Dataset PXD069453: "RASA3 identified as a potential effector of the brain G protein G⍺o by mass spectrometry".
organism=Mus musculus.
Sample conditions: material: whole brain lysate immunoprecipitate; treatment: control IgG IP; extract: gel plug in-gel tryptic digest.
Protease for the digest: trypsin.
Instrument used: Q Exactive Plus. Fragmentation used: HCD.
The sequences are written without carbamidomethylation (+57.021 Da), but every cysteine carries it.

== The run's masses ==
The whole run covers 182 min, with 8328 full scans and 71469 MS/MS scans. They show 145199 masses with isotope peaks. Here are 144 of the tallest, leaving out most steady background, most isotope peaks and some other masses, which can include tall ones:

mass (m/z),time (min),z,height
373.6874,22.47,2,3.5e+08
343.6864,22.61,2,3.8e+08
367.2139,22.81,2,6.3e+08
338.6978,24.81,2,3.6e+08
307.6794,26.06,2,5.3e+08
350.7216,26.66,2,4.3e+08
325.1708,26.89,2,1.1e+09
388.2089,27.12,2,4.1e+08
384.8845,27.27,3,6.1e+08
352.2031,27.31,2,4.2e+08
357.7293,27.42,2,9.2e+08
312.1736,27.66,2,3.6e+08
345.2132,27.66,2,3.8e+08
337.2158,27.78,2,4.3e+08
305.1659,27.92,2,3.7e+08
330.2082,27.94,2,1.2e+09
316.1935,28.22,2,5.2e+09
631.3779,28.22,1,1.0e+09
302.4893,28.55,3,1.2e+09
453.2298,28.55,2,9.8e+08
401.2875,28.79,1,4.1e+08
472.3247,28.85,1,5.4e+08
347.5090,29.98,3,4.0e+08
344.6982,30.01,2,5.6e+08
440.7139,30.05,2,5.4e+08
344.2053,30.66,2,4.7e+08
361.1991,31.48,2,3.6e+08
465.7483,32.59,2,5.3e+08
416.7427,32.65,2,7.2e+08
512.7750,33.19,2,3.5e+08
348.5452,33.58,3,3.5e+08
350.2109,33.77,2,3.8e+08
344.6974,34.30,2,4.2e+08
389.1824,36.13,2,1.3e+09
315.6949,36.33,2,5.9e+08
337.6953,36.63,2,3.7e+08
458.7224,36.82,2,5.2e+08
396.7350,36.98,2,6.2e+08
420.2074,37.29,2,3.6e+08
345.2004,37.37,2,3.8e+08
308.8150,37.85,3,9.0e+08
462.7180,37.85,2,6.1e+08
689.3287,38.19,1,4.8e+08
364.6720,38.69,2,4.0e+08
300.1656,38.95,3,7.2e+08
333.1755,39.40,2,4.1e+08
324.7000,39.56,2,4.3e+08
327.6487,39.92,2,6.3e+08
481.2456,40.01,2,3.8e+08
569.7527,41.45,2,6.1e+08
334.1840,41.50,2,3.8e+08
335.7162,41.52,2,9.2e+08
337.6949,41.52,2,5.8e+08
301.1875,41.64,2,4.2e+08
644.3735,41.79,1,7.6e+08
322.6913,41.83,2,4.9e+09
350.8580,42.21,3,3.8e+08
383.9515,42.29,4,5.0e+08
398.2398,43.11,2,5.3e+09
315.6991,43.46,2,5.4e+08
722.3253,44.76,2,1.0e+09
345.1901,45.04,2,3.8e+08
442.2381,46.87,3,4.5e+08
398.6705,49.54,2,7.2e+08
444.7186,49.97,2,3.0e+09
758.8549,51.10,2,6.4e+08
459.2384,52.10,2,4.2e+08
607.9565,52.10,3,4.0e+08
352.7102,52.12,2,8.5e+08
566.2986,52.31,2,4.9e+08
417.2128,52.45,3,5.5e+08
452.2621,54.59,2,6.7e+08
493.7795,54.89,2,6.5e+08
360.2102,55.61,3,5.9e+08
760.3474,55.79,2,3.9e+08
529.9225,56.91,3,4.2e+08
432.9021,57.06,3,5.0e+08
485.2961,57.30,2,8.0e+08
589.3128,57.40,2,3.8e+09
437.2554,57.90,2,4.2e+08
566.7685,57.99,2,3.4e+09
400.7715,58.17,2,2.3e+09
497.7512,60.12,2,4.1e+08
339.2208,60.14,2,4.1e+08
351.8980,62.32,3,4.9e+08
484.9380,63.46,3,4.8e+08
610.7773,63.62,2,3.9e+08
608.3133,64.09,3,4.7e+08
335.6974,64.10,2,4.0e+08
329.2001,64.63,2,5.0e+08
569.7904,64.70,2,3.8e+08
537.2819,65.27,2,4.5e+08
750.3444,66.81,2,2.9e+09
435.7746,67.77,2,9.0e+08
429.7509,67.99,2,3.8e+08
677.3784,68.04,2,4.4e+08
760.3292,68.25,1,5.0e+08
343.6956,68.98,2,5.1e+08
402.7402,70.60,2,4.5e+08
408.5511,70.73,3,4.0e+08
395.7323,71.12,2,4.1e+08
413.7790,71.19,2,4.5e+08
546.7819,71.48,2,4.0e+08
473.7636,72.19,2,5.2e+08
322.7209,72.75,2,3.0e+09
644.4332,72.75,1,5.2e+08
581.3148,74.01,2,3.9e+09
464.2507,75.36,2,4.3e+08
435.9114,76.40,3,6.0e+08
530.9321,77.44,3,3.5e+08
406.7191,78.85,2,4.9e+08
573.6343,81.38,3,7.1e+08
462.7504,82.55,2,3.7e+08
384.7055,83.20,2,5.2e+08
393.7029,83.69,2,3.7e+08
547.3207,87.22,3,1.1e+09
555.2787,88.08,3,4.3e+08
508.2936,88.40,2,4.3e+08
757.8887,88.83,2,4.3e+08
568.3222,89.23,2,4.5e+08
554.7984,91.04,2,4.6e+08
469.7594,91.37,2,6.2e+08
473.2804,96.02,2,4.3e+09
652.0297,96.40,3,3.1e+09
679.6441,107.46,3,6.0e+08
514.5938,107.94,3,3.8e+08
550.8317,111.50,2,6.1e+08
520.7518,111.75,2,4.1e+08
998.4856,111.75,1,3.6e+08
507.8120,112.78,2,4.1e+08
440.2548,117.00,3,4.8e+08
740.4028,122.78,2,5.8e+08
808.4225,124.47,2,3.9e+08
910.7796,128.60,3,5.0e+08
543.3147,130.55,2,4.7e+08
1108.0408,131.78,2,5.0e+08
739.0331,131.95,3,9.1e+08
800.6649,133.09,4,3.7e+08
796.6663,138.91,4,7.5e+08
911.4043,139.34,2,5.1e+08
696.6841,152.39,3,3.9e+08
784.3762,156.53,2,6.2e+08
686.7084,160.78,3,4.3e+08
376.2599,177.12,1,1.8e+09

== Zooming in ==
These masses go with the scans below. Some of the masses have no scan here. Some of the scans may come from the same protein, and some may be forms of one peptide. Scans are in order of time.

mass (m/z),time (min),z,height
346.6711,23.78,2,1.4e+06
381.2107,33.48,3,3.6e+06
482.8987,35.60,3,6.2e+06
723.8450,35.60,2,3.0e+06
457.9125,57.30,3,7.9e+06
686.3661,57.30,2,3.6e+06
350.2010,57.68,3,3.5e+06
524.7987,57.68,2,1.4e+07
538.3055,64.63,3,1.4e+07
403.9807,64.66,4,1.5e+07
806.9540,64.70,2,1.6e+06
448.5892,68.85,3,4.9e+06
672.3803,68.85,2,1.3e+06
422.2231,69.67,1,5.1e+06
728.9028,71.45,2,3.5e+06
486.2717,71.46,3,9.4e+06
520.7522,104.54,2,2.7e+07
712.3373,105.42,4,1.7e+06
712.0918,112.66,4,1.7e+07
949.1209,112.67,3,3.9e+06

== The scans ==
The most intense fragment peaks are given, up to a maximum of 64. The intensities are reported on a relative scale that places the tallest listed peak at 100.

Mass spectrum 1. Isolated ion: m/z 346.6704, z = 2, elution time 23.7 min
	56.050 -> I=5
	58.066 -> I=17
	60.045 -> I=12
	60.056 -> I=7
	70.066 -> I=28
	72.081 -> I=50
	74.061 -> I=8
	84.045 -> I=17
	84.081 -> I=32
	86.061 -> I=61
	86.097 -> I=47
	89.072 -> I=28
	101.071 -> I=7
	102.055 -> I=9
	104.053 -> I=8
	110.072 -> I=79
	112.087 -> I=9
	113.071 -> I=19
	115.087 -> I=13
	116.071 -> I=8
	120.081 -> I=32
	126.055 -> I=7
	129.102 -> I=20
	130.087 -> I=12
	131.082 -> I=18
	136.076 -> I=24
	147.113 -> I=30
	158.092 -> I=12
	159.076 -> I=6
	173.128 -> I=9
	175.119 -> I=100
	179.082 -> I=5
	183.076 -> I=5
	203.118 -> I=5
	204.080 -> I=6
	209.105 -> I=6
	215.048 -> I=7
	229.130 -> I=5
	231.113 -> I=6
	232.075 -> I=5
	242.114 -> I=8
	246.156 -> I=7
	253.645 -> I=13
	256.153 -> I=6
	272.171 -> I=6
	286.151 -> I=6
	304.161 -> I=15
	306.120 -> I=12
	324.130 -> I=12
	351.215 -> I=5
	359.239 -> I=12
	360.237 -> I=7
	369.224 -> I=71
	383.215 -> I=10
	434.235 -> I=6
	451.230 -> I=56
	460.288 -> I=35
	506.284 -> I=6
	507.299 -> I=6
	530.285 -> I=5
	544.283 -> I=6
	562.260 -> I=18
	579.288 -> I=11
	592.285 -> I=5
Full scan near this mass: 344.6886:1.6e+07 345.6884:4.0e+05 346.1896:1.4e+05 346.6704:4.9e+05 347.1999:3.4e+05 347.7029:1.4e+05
Peak assignments: -
Leading candidate: no reliable match

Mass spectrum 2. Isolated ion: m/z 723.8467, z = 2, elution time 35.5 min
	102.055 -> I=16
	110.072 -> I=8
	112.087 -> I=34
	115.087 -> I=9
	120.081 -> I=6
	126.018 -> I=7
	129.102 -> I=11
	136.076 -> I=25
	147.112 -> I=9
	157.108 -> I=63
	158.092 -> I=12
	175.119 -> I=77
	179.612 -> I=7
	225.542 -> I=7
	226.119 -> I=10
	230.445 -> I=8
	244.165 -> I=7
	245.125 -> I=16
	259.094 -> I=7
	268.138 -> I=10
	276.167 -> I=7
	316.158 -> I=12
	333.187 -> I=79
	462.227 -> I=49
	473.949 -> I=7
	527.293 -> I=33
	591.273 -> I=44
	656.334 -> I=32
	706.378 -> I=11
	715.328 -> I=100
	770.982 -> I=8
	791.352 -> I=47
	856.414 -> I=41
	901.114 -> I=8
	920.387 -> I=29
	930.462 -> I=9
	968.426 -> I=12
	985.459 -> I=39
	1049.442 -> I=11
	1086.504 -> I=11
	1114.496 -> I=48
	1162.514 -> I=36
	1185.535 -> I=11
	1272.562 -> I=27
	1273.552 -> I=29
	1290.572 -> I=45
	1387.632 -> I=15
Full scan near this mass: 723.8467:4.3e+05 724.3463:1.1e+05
Peak assignments: 175.12 = y1 +R, 333.19 = y3 +AS, 462.23 = y4 +E, 591.27 = y5 +E, 791.35 = y7 +AE, 920.39 = y8 +E, 1049.44 = y9 +E, 1162.51 = y10 +L, 1290.57 = y11 +Q, 527.29 = b4, 656.33 = b5 +E, 856.41 = b7 +AE, 985.46 = b8 +E, 1114.50 = b9 +E, 1185.54 = b10 +A, 1272.56 = b11 +S, 157.11 = y1-H2O, 158.09 = y1-NH3, 245.13 = y2-NH3, 316.16 = y3-NH3, 1273.55 = y11-NH3, 268.14 = b2-NH3, 968.43 = b8-NH3, 1086.50 = a9, 715.33 = p-NH3(2+), 259.09 = int EE, 102.06 = imm. E, 112.09 = imm. R-NH3
Leading candidate: RQLEEAEEEASR (firm, 99%)

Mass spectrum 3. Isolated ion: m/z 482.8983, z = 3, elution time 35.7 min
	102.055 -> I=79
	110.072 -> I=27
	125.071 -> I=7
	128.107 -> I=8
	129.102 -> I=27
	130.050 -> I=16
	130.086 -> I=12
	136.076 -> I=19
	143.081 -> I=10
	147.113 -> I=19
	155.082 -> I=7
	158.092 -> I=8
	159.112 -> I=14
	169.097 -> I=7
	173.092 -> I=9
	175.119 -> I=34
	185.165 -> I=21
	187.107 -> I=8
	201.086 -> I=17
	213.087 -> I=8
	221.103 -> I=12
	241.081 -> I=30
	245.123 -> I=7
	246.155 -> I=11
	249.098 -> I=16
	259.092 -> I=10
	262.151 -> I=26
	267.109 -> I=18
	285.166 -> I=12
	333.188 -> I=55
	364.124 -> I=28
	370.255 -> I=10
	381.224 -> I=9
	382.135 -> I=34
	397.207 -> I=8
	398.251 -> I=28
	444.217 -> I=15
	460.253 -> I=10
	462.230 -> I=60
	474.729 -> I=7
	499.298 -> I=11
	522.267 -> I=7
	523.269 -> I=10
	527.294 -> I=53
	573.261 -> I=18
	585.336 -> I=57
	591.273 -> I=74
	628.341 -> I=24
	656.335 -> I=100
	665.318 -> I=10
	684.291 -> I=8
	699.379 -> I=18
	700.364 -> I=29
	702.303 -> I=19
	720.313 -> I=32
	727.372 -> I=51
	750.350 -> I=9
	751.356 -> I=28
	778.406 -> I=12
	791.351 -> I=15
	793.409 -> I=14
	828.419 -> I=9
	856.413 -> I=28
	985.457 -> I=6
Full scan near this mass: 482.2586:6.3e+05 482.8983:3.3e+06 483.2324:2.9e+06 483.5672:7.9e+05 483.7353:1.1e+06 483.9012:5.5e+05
The same neutral mass as scan 2, at another charge and at about the same time. Recurring here: scan 2's b5, b7, b8, y1, y3, y4, y5 and y7.
Peak assignments: 175.12 = y1 +R, 262.15 = y2 +S, 333.19 = y3 +A, 462.23 = y4 +E, 591.27 = y5 +E, 720.31 = y6 +E, 791.35 = y7 +A, 285.17 = b2 +RQ, 398.25 = b3 +L, 527.29 = b4 +E, 656.34 = b5 +E, 727.37 = b6 +A, 856.41 = b7 +E, 985.46 = b8 +E, 158.09 = y1-NH3, 245.12 = y2-NH3, 444.22 = y4-H2O, 573.26 = y5-H2O, 702.30 = y6-H2O, 381.22 = b3-NH3, 370.26 = a3, 499.30 = a4, 628.34 = a5, 699.38 = a6, 828.42 = a7, 173.09 = int EA-CO, 201.09 = int EA, 241.08 = int EE-H2O, 259.09 = int EE, 102.06 = imm. E
Leading candidate: RQLEEAEEEASR (firm, 99%)

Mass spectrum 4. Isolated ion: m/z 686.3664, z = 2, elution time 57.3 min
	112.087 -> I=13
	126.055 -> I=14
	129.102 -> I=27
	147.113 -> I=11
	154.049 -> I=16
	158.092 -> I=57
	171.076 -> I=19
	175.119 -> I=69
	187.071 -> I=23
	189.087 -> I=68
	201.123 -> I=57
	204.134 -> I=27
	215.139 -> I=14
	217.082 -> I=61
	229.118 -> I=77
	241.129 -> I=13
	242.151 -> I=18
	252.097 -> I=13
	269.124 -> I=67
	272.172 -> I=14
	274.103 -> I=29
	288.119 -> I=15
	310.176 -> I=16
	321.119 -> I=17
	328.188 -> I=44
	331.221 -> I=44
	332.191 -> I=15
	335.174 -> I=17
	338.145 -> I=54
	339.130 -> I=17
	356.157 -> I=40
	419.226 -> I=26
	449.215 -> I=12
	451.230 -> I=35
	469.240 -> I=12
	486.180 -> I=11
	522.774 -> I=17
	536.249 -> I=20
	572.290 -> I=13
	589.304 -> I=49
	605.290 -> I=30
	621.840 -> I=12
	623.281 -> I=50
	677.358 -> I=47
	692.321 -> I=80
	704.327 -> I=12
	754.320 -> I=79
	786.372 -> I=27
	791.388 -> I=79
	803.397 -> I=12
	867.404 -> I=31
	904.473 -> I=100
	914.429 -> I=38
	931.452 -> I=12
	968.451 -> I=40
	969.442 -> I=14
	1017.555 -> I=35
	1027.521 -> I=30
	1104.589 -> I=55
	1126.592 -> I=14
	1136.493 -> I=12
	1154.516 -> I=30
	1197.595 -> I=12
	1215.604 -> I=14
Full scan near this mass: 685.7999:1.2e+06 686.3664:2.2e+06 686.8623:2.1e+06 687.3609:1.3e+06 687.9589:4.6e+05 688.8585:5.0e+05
Peak assignments: 175.12 = y1 +R, 331.22 = y2 +R, 589.30 = y4 +EE, 704.33 = y5 +D, 803.40 = y6 +V, 931.45 = y7 +Q, 522.77 = y8(2+) +L, 621.84 = y10(2+) +VV, 229.12 = b2 +EV, 328.19 = b3 +V, 1197.60 = b10, 158.09 = y1-NH3, 786.37 = y6-NH3, 914.43 = y7-NH3, 1027.52 = y8-NH3, 1126.59 = y9-NH3, 310.18 = b3-H2O, 201.12 = a2, 677.36 = p-H2O(2+), 112.09 = imm. R-NH3
Leading candidate: EVVLQVDEERR (firm, 99%)

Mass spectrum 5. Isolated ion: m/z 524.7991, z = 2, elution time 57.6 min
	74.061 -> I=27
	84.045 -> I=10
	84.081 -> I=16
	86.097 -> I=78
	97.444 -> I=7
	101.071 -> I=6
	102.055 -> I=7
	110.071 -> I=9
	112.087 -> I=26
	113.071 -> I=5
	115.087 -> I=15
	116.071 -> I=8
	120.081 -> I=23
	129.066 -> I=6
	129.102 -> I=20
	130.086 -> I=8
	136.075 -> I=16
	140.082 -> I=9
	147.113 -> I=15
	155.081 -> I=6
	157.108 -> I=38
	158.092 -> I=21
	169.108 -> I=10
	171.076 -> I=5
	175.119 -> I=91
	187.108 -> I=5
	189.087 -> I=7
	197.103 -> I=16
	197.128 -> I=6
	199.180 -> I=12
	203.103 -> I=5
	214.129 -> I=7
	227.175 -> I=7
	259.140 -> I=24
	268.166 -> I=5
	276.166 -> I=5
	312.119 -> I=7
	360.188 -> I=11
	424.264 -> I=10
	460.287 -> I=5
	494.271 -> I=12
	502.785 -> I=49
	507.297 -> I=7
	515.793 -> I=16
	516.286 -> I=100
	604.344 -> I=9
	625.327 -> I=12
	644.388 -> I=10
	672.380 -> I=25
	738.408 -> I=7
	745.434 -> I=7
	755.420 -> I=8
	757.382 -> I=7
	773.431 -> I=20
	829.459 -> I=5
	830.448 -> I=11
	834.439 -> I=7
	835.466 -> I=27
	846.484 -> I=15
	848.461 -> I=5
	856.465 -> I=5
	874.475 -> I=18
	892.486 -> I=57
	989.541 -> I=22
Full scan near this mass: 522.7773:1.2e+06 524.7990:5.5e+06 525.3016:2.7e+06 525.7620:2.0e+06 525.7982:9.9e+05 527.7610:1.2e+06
Peak assignments: 175.12 = y1 +R, 276.17 = y2 +T, 625.33 = y5 +TFT, 738.41 = y6 +L, 835.47 = y7 +P, 892.49 = y8 +G, 214.13 = b2 +RG, 424.26 = b4 +PL, 672.38 = b6 +TF, 773.43 = b7 +T, 874.48 = b8 +T, 157.11 = y1-H2O, 158.09 = y1-NH3, 259.14 = y2-NH3, 360.19 = y3-NH3, 197.10 = b2-NH3, 507.30 = b5-H2O, 755.42 = b7-H2O, 856.47 = b8-H2O, 644.39 = a6, 745.43 = a7, 846.48 = a8, 515.79 = p-H2O(2+), 516.29 = p-NH3(2+), 155.08 = int GP, 203.10 = int TT, 268.17 = int GPL, 74.06 = imm. T, 86.10 = imm. L/I, 112.09 = imm. R-NH3, 120.08 = imm. F
Leading candidate: RGPLTFTTR (firm, 99%)

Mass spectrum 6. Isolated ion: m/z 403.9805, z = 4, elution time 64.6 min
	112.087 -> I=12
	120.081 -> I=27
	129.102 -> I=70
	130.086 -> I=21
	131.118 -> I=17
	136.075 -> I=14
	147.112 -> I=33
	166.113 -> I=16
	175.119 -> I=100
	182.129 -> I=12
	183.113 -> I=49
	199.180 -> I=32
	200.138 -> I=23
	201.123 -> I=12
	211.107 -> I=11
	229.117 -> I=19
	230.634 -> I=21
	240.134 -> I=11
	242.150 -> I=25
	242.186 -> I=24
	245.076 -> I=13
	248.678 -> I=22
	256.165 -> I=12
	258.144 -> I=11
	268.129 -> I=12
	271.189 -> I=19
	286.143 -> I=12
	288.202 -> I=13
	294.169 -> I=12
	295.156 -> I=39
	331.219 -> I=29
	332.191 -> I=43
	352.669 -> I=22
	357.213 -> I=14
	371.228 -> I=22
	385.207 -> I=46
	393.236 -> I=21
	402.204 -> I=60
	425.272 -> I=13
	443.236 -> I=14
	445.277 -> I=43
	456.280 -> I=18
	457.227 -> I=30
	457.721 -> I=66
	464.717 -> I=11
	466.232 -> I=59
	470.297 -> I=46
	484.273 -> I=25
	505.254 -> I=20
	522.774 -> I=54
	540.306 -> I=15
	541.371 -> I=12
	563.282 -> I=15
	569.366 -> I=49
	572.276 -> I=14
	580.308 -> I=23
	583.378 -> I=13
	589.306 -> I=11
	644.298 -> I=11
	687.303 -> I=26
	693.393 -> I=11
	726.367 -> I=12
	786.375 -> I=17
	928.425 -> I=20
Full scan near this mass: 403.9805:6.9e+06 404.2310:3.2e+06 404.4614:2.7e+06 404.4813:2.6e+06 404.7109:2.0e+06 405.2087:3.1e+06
Compared with scan 4, the neutral mass is about 241.17 Da heavier. The peaks in common include that scan's y1, y2, y4 and y8(2+). Moved by the same mass: scan 4's b2 to 470.30 (b4 here), b3 to 569.37 (b5 here).
Peak assignments: 175.12 = y1 +R, 331.22 = y2 +R, 166.11 = y2(2+), 230.63 = y3(2+) +E, 589.31 = y4 +E, 295.16 = y4(2+), 352.67 = y5(2+) +D, 402.20 = y6(2+) +V, 466.23 = y7(2+) +Q, 522.77 = y8(2+) +L, 242.19 = b2 +LK, 371.23 = b3 +E, 470.30 = b4 +V, 569.37 = b5 +V, 443.24 = y3-NH3, 572.28 = y4-NH3, 687.30 = y5-NH3, 786.38 = y6-NH3, 457.23 = y7-H2O(2+), 457.72 = y7-NH3(2+), 541.37 = a5, 201.12 = int EV-CO, 211.11 = int EV-H2O, 229.12 = int EV, 240.13 = int KE-H2O, 242.15 = int LQ, 245.08 = int DE, 258.14 = int KE, 357.21 = int KEV, 456.28 = int KEVV, 112.09 = imm. R-NH3
Leading candidate: LKEVVLQVDEERR (firm, 99%)

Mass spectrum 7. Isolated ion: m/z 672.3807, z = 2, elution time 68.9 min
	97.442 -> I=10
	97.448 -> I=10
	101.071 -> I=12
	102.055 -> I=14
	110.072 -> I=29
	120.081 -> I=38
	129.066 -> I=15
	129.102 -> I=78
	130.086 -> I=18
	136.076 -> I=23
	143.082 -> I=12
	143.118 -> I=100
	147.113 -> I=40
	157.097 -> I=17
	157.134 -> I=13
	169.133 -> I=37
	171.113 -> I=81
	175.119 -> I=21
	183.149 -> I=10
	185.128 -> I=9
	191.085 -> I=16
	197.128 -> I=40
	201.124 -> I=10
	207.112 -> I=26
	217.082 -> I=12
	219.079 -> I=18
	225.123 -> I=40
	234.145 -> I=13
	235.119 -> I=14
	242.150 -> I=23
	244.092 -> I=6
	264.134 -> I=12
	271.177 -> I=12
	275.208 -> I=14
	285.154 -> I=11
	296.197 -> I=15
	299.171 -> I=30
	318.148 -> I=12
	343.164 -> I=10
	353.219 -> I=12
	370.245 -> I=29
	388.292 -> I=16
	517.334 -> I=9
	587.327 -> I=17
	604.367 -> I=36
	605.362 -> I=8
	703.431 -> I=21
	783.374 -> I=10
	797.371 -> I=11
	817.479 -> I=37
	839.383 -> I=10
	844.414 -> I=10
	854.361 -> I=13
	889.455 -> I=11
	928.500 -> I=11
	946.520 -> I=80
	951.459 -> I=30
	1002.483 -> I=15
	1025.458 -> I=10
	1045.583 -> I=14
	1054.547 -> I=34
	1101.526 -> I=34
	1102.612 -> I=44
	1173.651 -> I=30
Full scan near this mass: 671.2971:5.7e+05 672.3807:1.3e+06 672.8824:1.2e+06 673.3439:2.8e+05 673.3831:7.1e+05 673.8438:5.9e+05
Peak assignments: 147.11 = y1 +K, 275.21 = y2 +K, 388.29 = y3 +L, 517.33 = y4 +E, 604.37 = y5 +S, 703.43 = y6 +V, 817.48 = y7 +N, 946.52 = y8 +E, 1045.58 = y9 +V, 1102.61 = y10 +G, 1173.65 = y11 +A, 587.33 = y11(2+), 171.11 = b2 +GL, 242.15 = b3 +A, 299.17 = b4 +G, 129.10 = y1-H2O, 130.09 = y1-NH3, 143.12 = a2, 271.18 = a4, 101.07 = int AG-CO, 129.07 = int AG, 157.10 = int GV, 157.13 = int LA-CO, 185.13 = int LA, 217.08 = int SE, 244.09 = int EN, 343.16 = int VEN, 102.06 = imm. E
Leading candidate: GLAGVENVSELKK (firm, 99%)

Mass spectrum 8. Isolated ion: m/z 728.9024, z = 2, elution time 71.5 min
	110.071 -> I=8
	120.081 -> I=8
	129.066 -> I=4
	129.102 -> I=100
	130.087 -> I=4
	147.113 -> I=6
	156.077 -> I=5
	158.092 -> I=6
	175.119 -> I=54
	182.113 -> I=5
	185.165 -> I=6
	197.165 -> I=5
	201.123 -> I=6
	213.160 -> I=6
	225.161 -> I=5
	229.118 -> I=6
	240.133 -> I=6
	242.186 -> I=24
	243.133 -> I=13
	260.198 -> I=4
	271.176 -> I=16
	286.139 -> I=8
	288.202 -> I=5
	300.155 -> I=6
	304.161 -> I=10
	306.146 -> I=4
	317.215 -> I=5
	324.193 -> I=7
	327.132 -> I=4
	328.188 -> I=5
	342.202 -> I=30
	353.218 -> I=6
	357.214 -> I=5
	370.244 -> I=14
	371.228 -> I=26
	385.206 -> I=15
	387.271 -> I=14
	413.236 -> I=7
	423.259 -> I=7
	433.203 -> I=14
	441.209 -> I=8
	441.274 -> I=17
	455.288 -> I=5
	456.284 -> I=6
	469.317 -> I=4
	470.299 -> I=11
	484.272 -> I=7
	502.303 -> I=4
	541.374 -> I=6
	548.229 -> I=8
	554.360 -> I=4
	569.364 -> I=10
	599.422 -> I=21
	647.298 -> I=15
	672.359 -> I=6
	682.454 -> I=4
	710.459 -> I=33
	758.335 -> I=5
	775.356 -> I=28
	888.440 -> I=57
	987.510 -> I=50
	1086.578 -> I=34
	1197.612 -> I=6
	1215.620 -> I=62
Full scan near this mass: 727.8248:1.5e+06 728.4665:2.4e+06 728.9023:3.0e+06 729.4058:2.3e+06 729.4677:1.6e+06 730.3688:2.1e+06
Relative to scan 6, the neutral mass is about 156.10 Da lighter. Recurring here: that scan's b2, b3, b4, b5 and y1. Shifted by that mass: scan 6's y4 to 433.20 (y3 here).
Peak assignments: 175.12 = y1 +R, 304.16 = y2 +E, 433.20 = y3 +E, 548.23 = y4 +D, 647.30 = y5 +V, 775.36 = y6 +Q, 888.44 = y7 +L, 987.51 = y8 +V, 1086.58 = y9 +V, 1215.62 = y10 +E, 672.36 = y11(2+) +K, 242.19 = b2 +LK, 371.23 = b3 +E, 470.30 = b4 +V, 569.36 = b5 +V, 682.45 = b6 +L, 455.29 = b8(2+) +QV, 158.09 = y1-NH3, 758.34 = y6-NH3, 1197.61 = y10-H2O, 225.16 = b2-NH3, 353.22 = b3-H2O, 185.17 = int VL-CO, 201.12 = int EV-CO, 213.16 = int VL, 229.12 = int EV, 328.19 = int EVV, 357.21 = int KEV, 456.28 = int KEVV
Leading candidate: LKEVVLQVDEER (firm, 99%)

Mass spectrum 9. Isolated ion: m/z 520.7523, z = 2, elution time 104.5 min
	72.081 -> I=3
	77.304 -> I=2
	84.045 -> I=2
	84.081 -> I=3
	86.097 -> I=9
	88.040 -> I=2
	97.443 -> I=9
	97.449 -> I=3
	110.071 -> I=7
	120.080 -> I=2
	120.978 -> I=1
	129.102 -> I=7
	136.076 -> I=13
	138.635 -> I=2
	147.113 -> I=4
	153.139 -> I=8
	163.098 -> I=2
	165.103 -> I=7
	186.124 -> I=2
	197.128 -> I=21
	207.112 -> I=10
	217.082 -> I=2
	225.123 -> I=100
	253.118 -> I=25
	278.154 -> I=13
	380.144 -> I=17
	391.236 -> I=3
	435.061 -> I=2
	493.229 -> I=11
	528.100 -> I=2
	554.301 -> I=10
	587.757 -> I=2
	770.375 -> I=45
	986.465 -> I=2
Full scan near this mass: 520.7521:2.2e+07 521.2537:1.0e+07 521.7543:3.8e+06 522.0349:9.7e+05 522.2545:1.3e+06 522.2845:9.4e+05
Peak assignments: -
Leading candidate: unknown

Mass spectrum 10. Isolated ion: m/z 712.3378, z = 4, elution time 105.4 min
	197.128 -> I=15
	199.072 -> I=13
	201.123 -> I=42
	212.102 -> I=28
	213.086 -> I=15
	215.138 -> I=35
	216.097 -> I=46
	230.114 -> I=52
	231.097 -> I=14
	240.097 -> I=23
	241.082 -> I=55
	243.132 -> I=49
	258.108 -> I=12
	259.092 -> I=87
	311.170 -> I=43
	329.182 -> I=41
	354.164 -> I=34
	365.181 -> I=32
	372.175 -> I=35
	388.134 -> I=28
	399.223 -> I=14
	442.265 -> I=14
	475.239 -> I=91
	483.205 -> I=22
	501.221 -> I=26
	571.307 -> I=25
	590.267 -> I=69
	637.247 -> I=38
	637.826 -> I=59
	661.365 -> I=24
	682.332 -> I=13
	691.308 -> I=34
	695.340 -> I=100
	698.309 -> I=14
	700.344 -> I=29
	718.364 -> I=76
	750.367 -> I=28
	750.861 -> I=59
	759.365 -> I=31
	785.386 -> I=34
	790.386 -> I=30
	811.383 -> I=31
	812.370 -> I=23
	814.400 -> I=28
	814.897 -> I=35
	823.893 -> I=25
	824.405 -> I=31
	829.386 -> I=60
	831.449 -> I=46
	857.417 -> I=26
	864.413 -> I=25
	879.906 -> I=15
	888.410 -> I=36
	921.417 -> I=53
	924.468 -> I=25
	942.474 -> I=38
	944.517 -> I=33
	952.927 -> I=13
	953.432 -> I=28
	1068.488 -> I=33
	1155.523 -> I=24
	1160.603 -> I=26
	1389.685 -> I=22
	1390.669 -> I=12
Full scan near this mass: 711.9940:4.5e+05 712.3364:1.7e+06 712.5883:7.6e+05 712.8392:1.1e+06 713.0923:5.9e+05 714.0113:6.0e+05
Peak assignments: 475.24 = y3 +HYR, 590.27 = y4 +D, 718.36 = y5 +K, 831.45 = y6 +L, 944.52 = y7 +L, 1160.60 = y9 +SE, 637.83 = y10(2+) +N, 1389.69 = y11 +N(deam), 695.34 = y11(2+), 759.37 = y12(2+) +Q, 823.89 = y13(2+) +E, 888.41 = y14(2+) +E, 952.93 = y15(2+) +E, 201.12 = b2 +LS, 329.18 = b3 +Q, 442.27 = b4 +L, 571.31 = b5 +E, 700.34 = b6 +E, 829.39 = b7 +E, 942.47 = b8 +L, 750.37 = y12-H2O(2+), 750.86 = y12-NH3(2+), 814.90 = y13-H2O(2+), 879.91 = y14-NH3(2+), 311.17 = b3-H2O, 682.33 = b6-H2O, 811.38 = b7-H2O, 812.37 = b7-NH3, 924.47 = b8-H2O, 215.14 = int LE-CO, 216.10 = int SQ, 230.11 = int EQ-CO, 231.10 = int EE-CO, 240.10 = int EQ-H2O, 241.08 = int EE-H2O, 243.13 = int LE, 258.11 = int EQ, 259.09 = int EE, 354.16 = int LEE-H2O, 372.18 = int LEE, 388.13 = int EEE, 501.22 = int LEEE, 953.43 = y15(2+) isotope
Leading candidate: LSQLEEELEEEQN(deam)NSELLKDHYR (good, 95%)

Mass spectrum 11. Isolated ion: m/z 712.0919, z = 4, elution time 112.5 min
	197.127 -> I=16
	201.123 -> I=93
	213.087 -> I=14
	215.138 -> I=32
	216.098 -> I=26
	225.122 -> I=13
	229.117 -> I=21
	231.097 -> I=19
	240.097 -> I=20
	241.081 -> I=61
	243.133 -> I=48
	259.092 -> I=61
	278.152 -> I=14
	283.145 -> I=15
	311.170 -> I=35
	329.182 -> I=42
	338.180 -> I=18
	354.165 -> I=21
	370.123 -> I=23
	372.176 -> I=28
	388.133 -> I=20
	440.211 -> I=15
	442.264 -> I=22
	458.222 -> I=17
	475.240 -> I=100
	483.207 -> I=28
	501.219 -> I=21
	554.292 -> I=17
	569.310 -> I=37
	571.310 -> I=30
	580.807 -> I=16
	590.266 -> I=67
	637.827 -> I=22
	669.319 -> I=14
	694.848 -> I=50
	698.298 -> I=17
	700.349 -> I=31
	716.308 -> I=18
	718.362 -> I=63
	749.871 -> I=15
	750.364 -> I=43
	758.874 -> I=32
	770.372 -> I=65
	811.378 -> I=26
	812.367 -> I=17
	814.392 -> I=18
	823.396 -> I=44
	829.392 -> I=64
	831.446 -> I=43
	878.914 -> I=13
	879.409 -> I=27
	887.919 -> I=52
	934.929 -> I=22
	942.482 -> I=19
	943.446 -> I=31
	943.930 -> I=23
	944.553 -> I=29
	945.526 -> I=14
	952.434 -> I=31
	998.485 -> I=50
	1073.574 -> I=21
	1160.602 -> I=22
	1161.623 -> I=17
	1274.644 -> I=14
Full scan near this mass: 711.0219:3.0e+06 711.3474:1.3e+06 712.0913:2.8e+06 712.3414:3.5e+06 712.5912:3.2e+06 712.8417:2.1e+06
Against scan 10, this peptide measures about 0.98 Da lighter. The peaks in common include that scan's b7, b8, y3, y4, y5, y6, y9 and y10(2+). Moved by the same mass, divided by the ion's charge: scan 10's y11(2+) to 694.85, y12(2+) to 758.87, y13(2+) to 823.40, y14(2+) to 887.92, y15(2+) to 952.43.
Peak assignments: 338.18 = y2 +YR, 475.24 = y3 +H, 590.27 = y4 +D, 718.36 = y5 +K, 831.45 = y6 +L, 1073.57 = y8 +EL, 1160.60 = y9 +S, 580.81 = y9(2+), 1274.64 = y10 +N, 637.83 = y10(2+), 694.85 = y11(2+) +N, 758.87 = y12(2+) +Q, 823.40 = y13(2+) +E, 887.92 = y14(2+) +E, 952.43 = y15(2+) +E, 201.12 = b2 +LS, 329.18 = b3 +Q, 442.26 = b4 +L, 571.31 = b5 +E, 700.35 = b6 +E, 829.39 = b7 +E, 942.48 = b8 +L, 749.87 = y12-H2O(2+), 750.36 = y12-NH3(2+), 814.39 = y13-H2O(2+), 878.91 = y14-H2O(2+), 879.41 = y14-NH3(2+), 943.93 = y15-NH3(2+), 311.17 = b3-H2O, 811.38 = b7-H2O, 812.37 = b7-NH3, 215.14 = int LE-CO, 216.10 = int SQ, 225.12 = int LE-H2O, 231.10 = int EE-CO, 241.08 = int EE-H2O, 243.13 = int LE, 259.09 = int EE, 354.17 = int LEE-H2O, 370.12 = int EEE-H2O, 372.18 = int LEE, 388.13 = int EEE, 458.22 = int SQLE, 501.22 = int LEEE
Leading candidate: LSQLEEELEEEQNNSELLKDHYR (firm, 99%)

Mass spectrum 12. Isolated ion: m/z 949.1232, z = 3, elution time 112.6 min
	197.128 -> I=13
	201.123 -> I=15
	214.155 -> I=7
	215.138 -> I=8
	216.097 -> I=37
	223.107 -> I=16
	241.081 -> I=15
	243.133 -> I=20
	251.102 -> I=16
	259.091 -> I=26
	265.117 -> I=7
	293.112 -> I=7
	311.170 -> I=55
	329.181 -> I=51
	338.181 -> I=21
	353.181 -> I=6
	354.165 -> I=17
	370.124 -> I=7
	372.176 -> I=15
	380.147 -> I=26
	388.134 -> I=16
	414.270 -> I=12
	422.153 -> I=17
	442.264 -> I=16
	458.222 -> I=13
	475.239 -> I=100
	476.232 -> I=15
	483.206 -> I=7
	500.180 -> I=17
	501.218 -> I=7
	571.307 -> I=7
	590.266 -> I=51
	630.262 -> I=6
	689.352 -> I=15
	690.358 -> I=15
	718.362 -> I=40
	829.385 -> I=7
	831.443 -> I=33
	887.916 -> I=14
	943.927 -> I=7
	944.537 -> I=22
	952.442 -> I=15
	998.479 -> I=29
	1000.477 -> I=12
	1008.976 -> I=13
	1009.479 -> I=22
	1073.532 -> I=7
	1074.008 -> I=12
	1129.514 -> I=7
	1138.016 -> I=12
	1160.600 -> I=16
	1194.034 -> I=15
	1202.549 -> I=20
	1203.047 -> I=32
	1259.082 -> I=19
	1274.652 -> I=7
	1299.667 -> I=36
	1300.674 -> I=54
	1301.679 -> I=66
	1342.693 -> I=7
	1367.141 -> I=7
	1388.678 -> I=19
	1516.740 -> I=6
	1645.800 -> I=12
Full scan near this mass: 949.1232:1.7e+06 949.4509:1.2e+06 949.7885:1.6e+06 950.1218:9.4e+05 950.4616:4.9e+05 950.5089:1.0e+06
The same neutral mass as scan 11, at another charge and at about the same time. The peaks in common include that scan's y3, y4, y5, y6, y9, y10, y14(2+) and y15(2+).
Peak assignments: 338.18 = y2 +YR, 475.24 = y3 +H, 590.27 = y4 +D, 718.36 = y5 +K, 831.44 = y6 +L, 944.54 = y7 +L, 1160.60 = y9 +SE, 1274.65 = y10 +N, 1388.68 = y11 +N, 1516.74 = y12 +Q, 1645.80 = y13 +E, 887.92 = y14(2+) +E, 952.44 = y15(2+) +E, 1008.98 = y16(2+) +L, 1138.02 = y18(2+) +EE, 1202.55 = y19(2+) +E, 1259.08 = y20(2+) +L, 201.12 = b2 +LS, 329.18 = b3 +Q, 442.26 = b4 +L, 571.31 = b5 +E, 829.39 = b7 +EE, 943.93 = y15-NH3(2+), 1000.48 = y16-NH3(2+), 1129.51 = y18-NH3(2+), 1194.03 = y19-NH3(2+), 311.17 = b3-H2O, 414.27 = a4, 215.14 = int LE-CO, 216.10 = int SQ, 241.08 = int EE-H2O, 243.13 = int LE, 259.09 = int EE, 354.17 = int LEE-H2O, 370.12 = int EEE-H2O, 372.18 = int LEE, 388.13 = int EEE, 458.22 = int SQLE, 501.22 = int LEEE, 1009.48 = y16(2+) isotope, 1203.05 = y19(2+) isotope
Leading candidate: LSQLEEELEEEQNNSELLKDHYR (firm, 99%)

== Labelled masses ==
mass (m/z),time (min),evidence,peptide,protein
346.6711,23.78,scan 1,unknown,-
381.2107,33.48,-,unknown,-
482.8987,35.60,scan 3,RQLEEAEEEASR,Myh14
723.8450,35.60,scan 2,RQLEEAEEEASR,Myh14
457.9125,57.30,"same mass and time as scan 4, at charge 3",EVVLQVDEERR,Myh14
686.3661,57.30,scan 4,EVVLQVDEERR,Myh14
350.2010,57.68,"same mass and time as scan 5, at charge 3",RGPLTFTTR,Myh14
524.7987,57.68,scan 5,RGPLTFTTR,Myh14
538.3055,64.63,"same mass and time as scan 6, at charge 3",LKEVVLQVDEERR,Myh14
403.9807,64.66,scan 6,LKEVVLQVDEERR,Myh14
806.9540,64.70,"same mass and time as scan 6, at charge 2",LKEVVLQVDEERR,Myh14
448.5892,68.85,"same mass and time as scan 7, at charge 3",GLAGVENVSELKK,Pygm
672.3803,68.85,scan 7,GLAGVENVSELKK,Pygm
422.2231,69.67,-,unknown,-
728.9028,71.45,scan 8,LKEVVLQVDEER,Myh14
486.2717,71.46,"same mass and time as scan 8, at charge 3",LKEVVLQVDEER,Myh14
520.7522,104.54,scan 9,unknown,-
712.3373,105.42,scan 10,LSQLEEELEEEQN(deam)NSELLKDHYR,Myh14
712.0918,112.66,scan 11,LSQLEEELEEEQNNSELLKDHYR,Myh14
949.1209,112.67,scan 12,LSQLEEELEEEQNNSELLKDHYR,Myh14

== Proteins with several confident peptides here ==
- Scans 2, 3, 4, 5, 6, 8, 10, 11 and 12: 6 peptides of Myosin-14 (Myh14, Q6URW6). These scans cover residues 1759-1781, 1872-1884, 1905-1916 and 1951-1959 of its 2000 residues.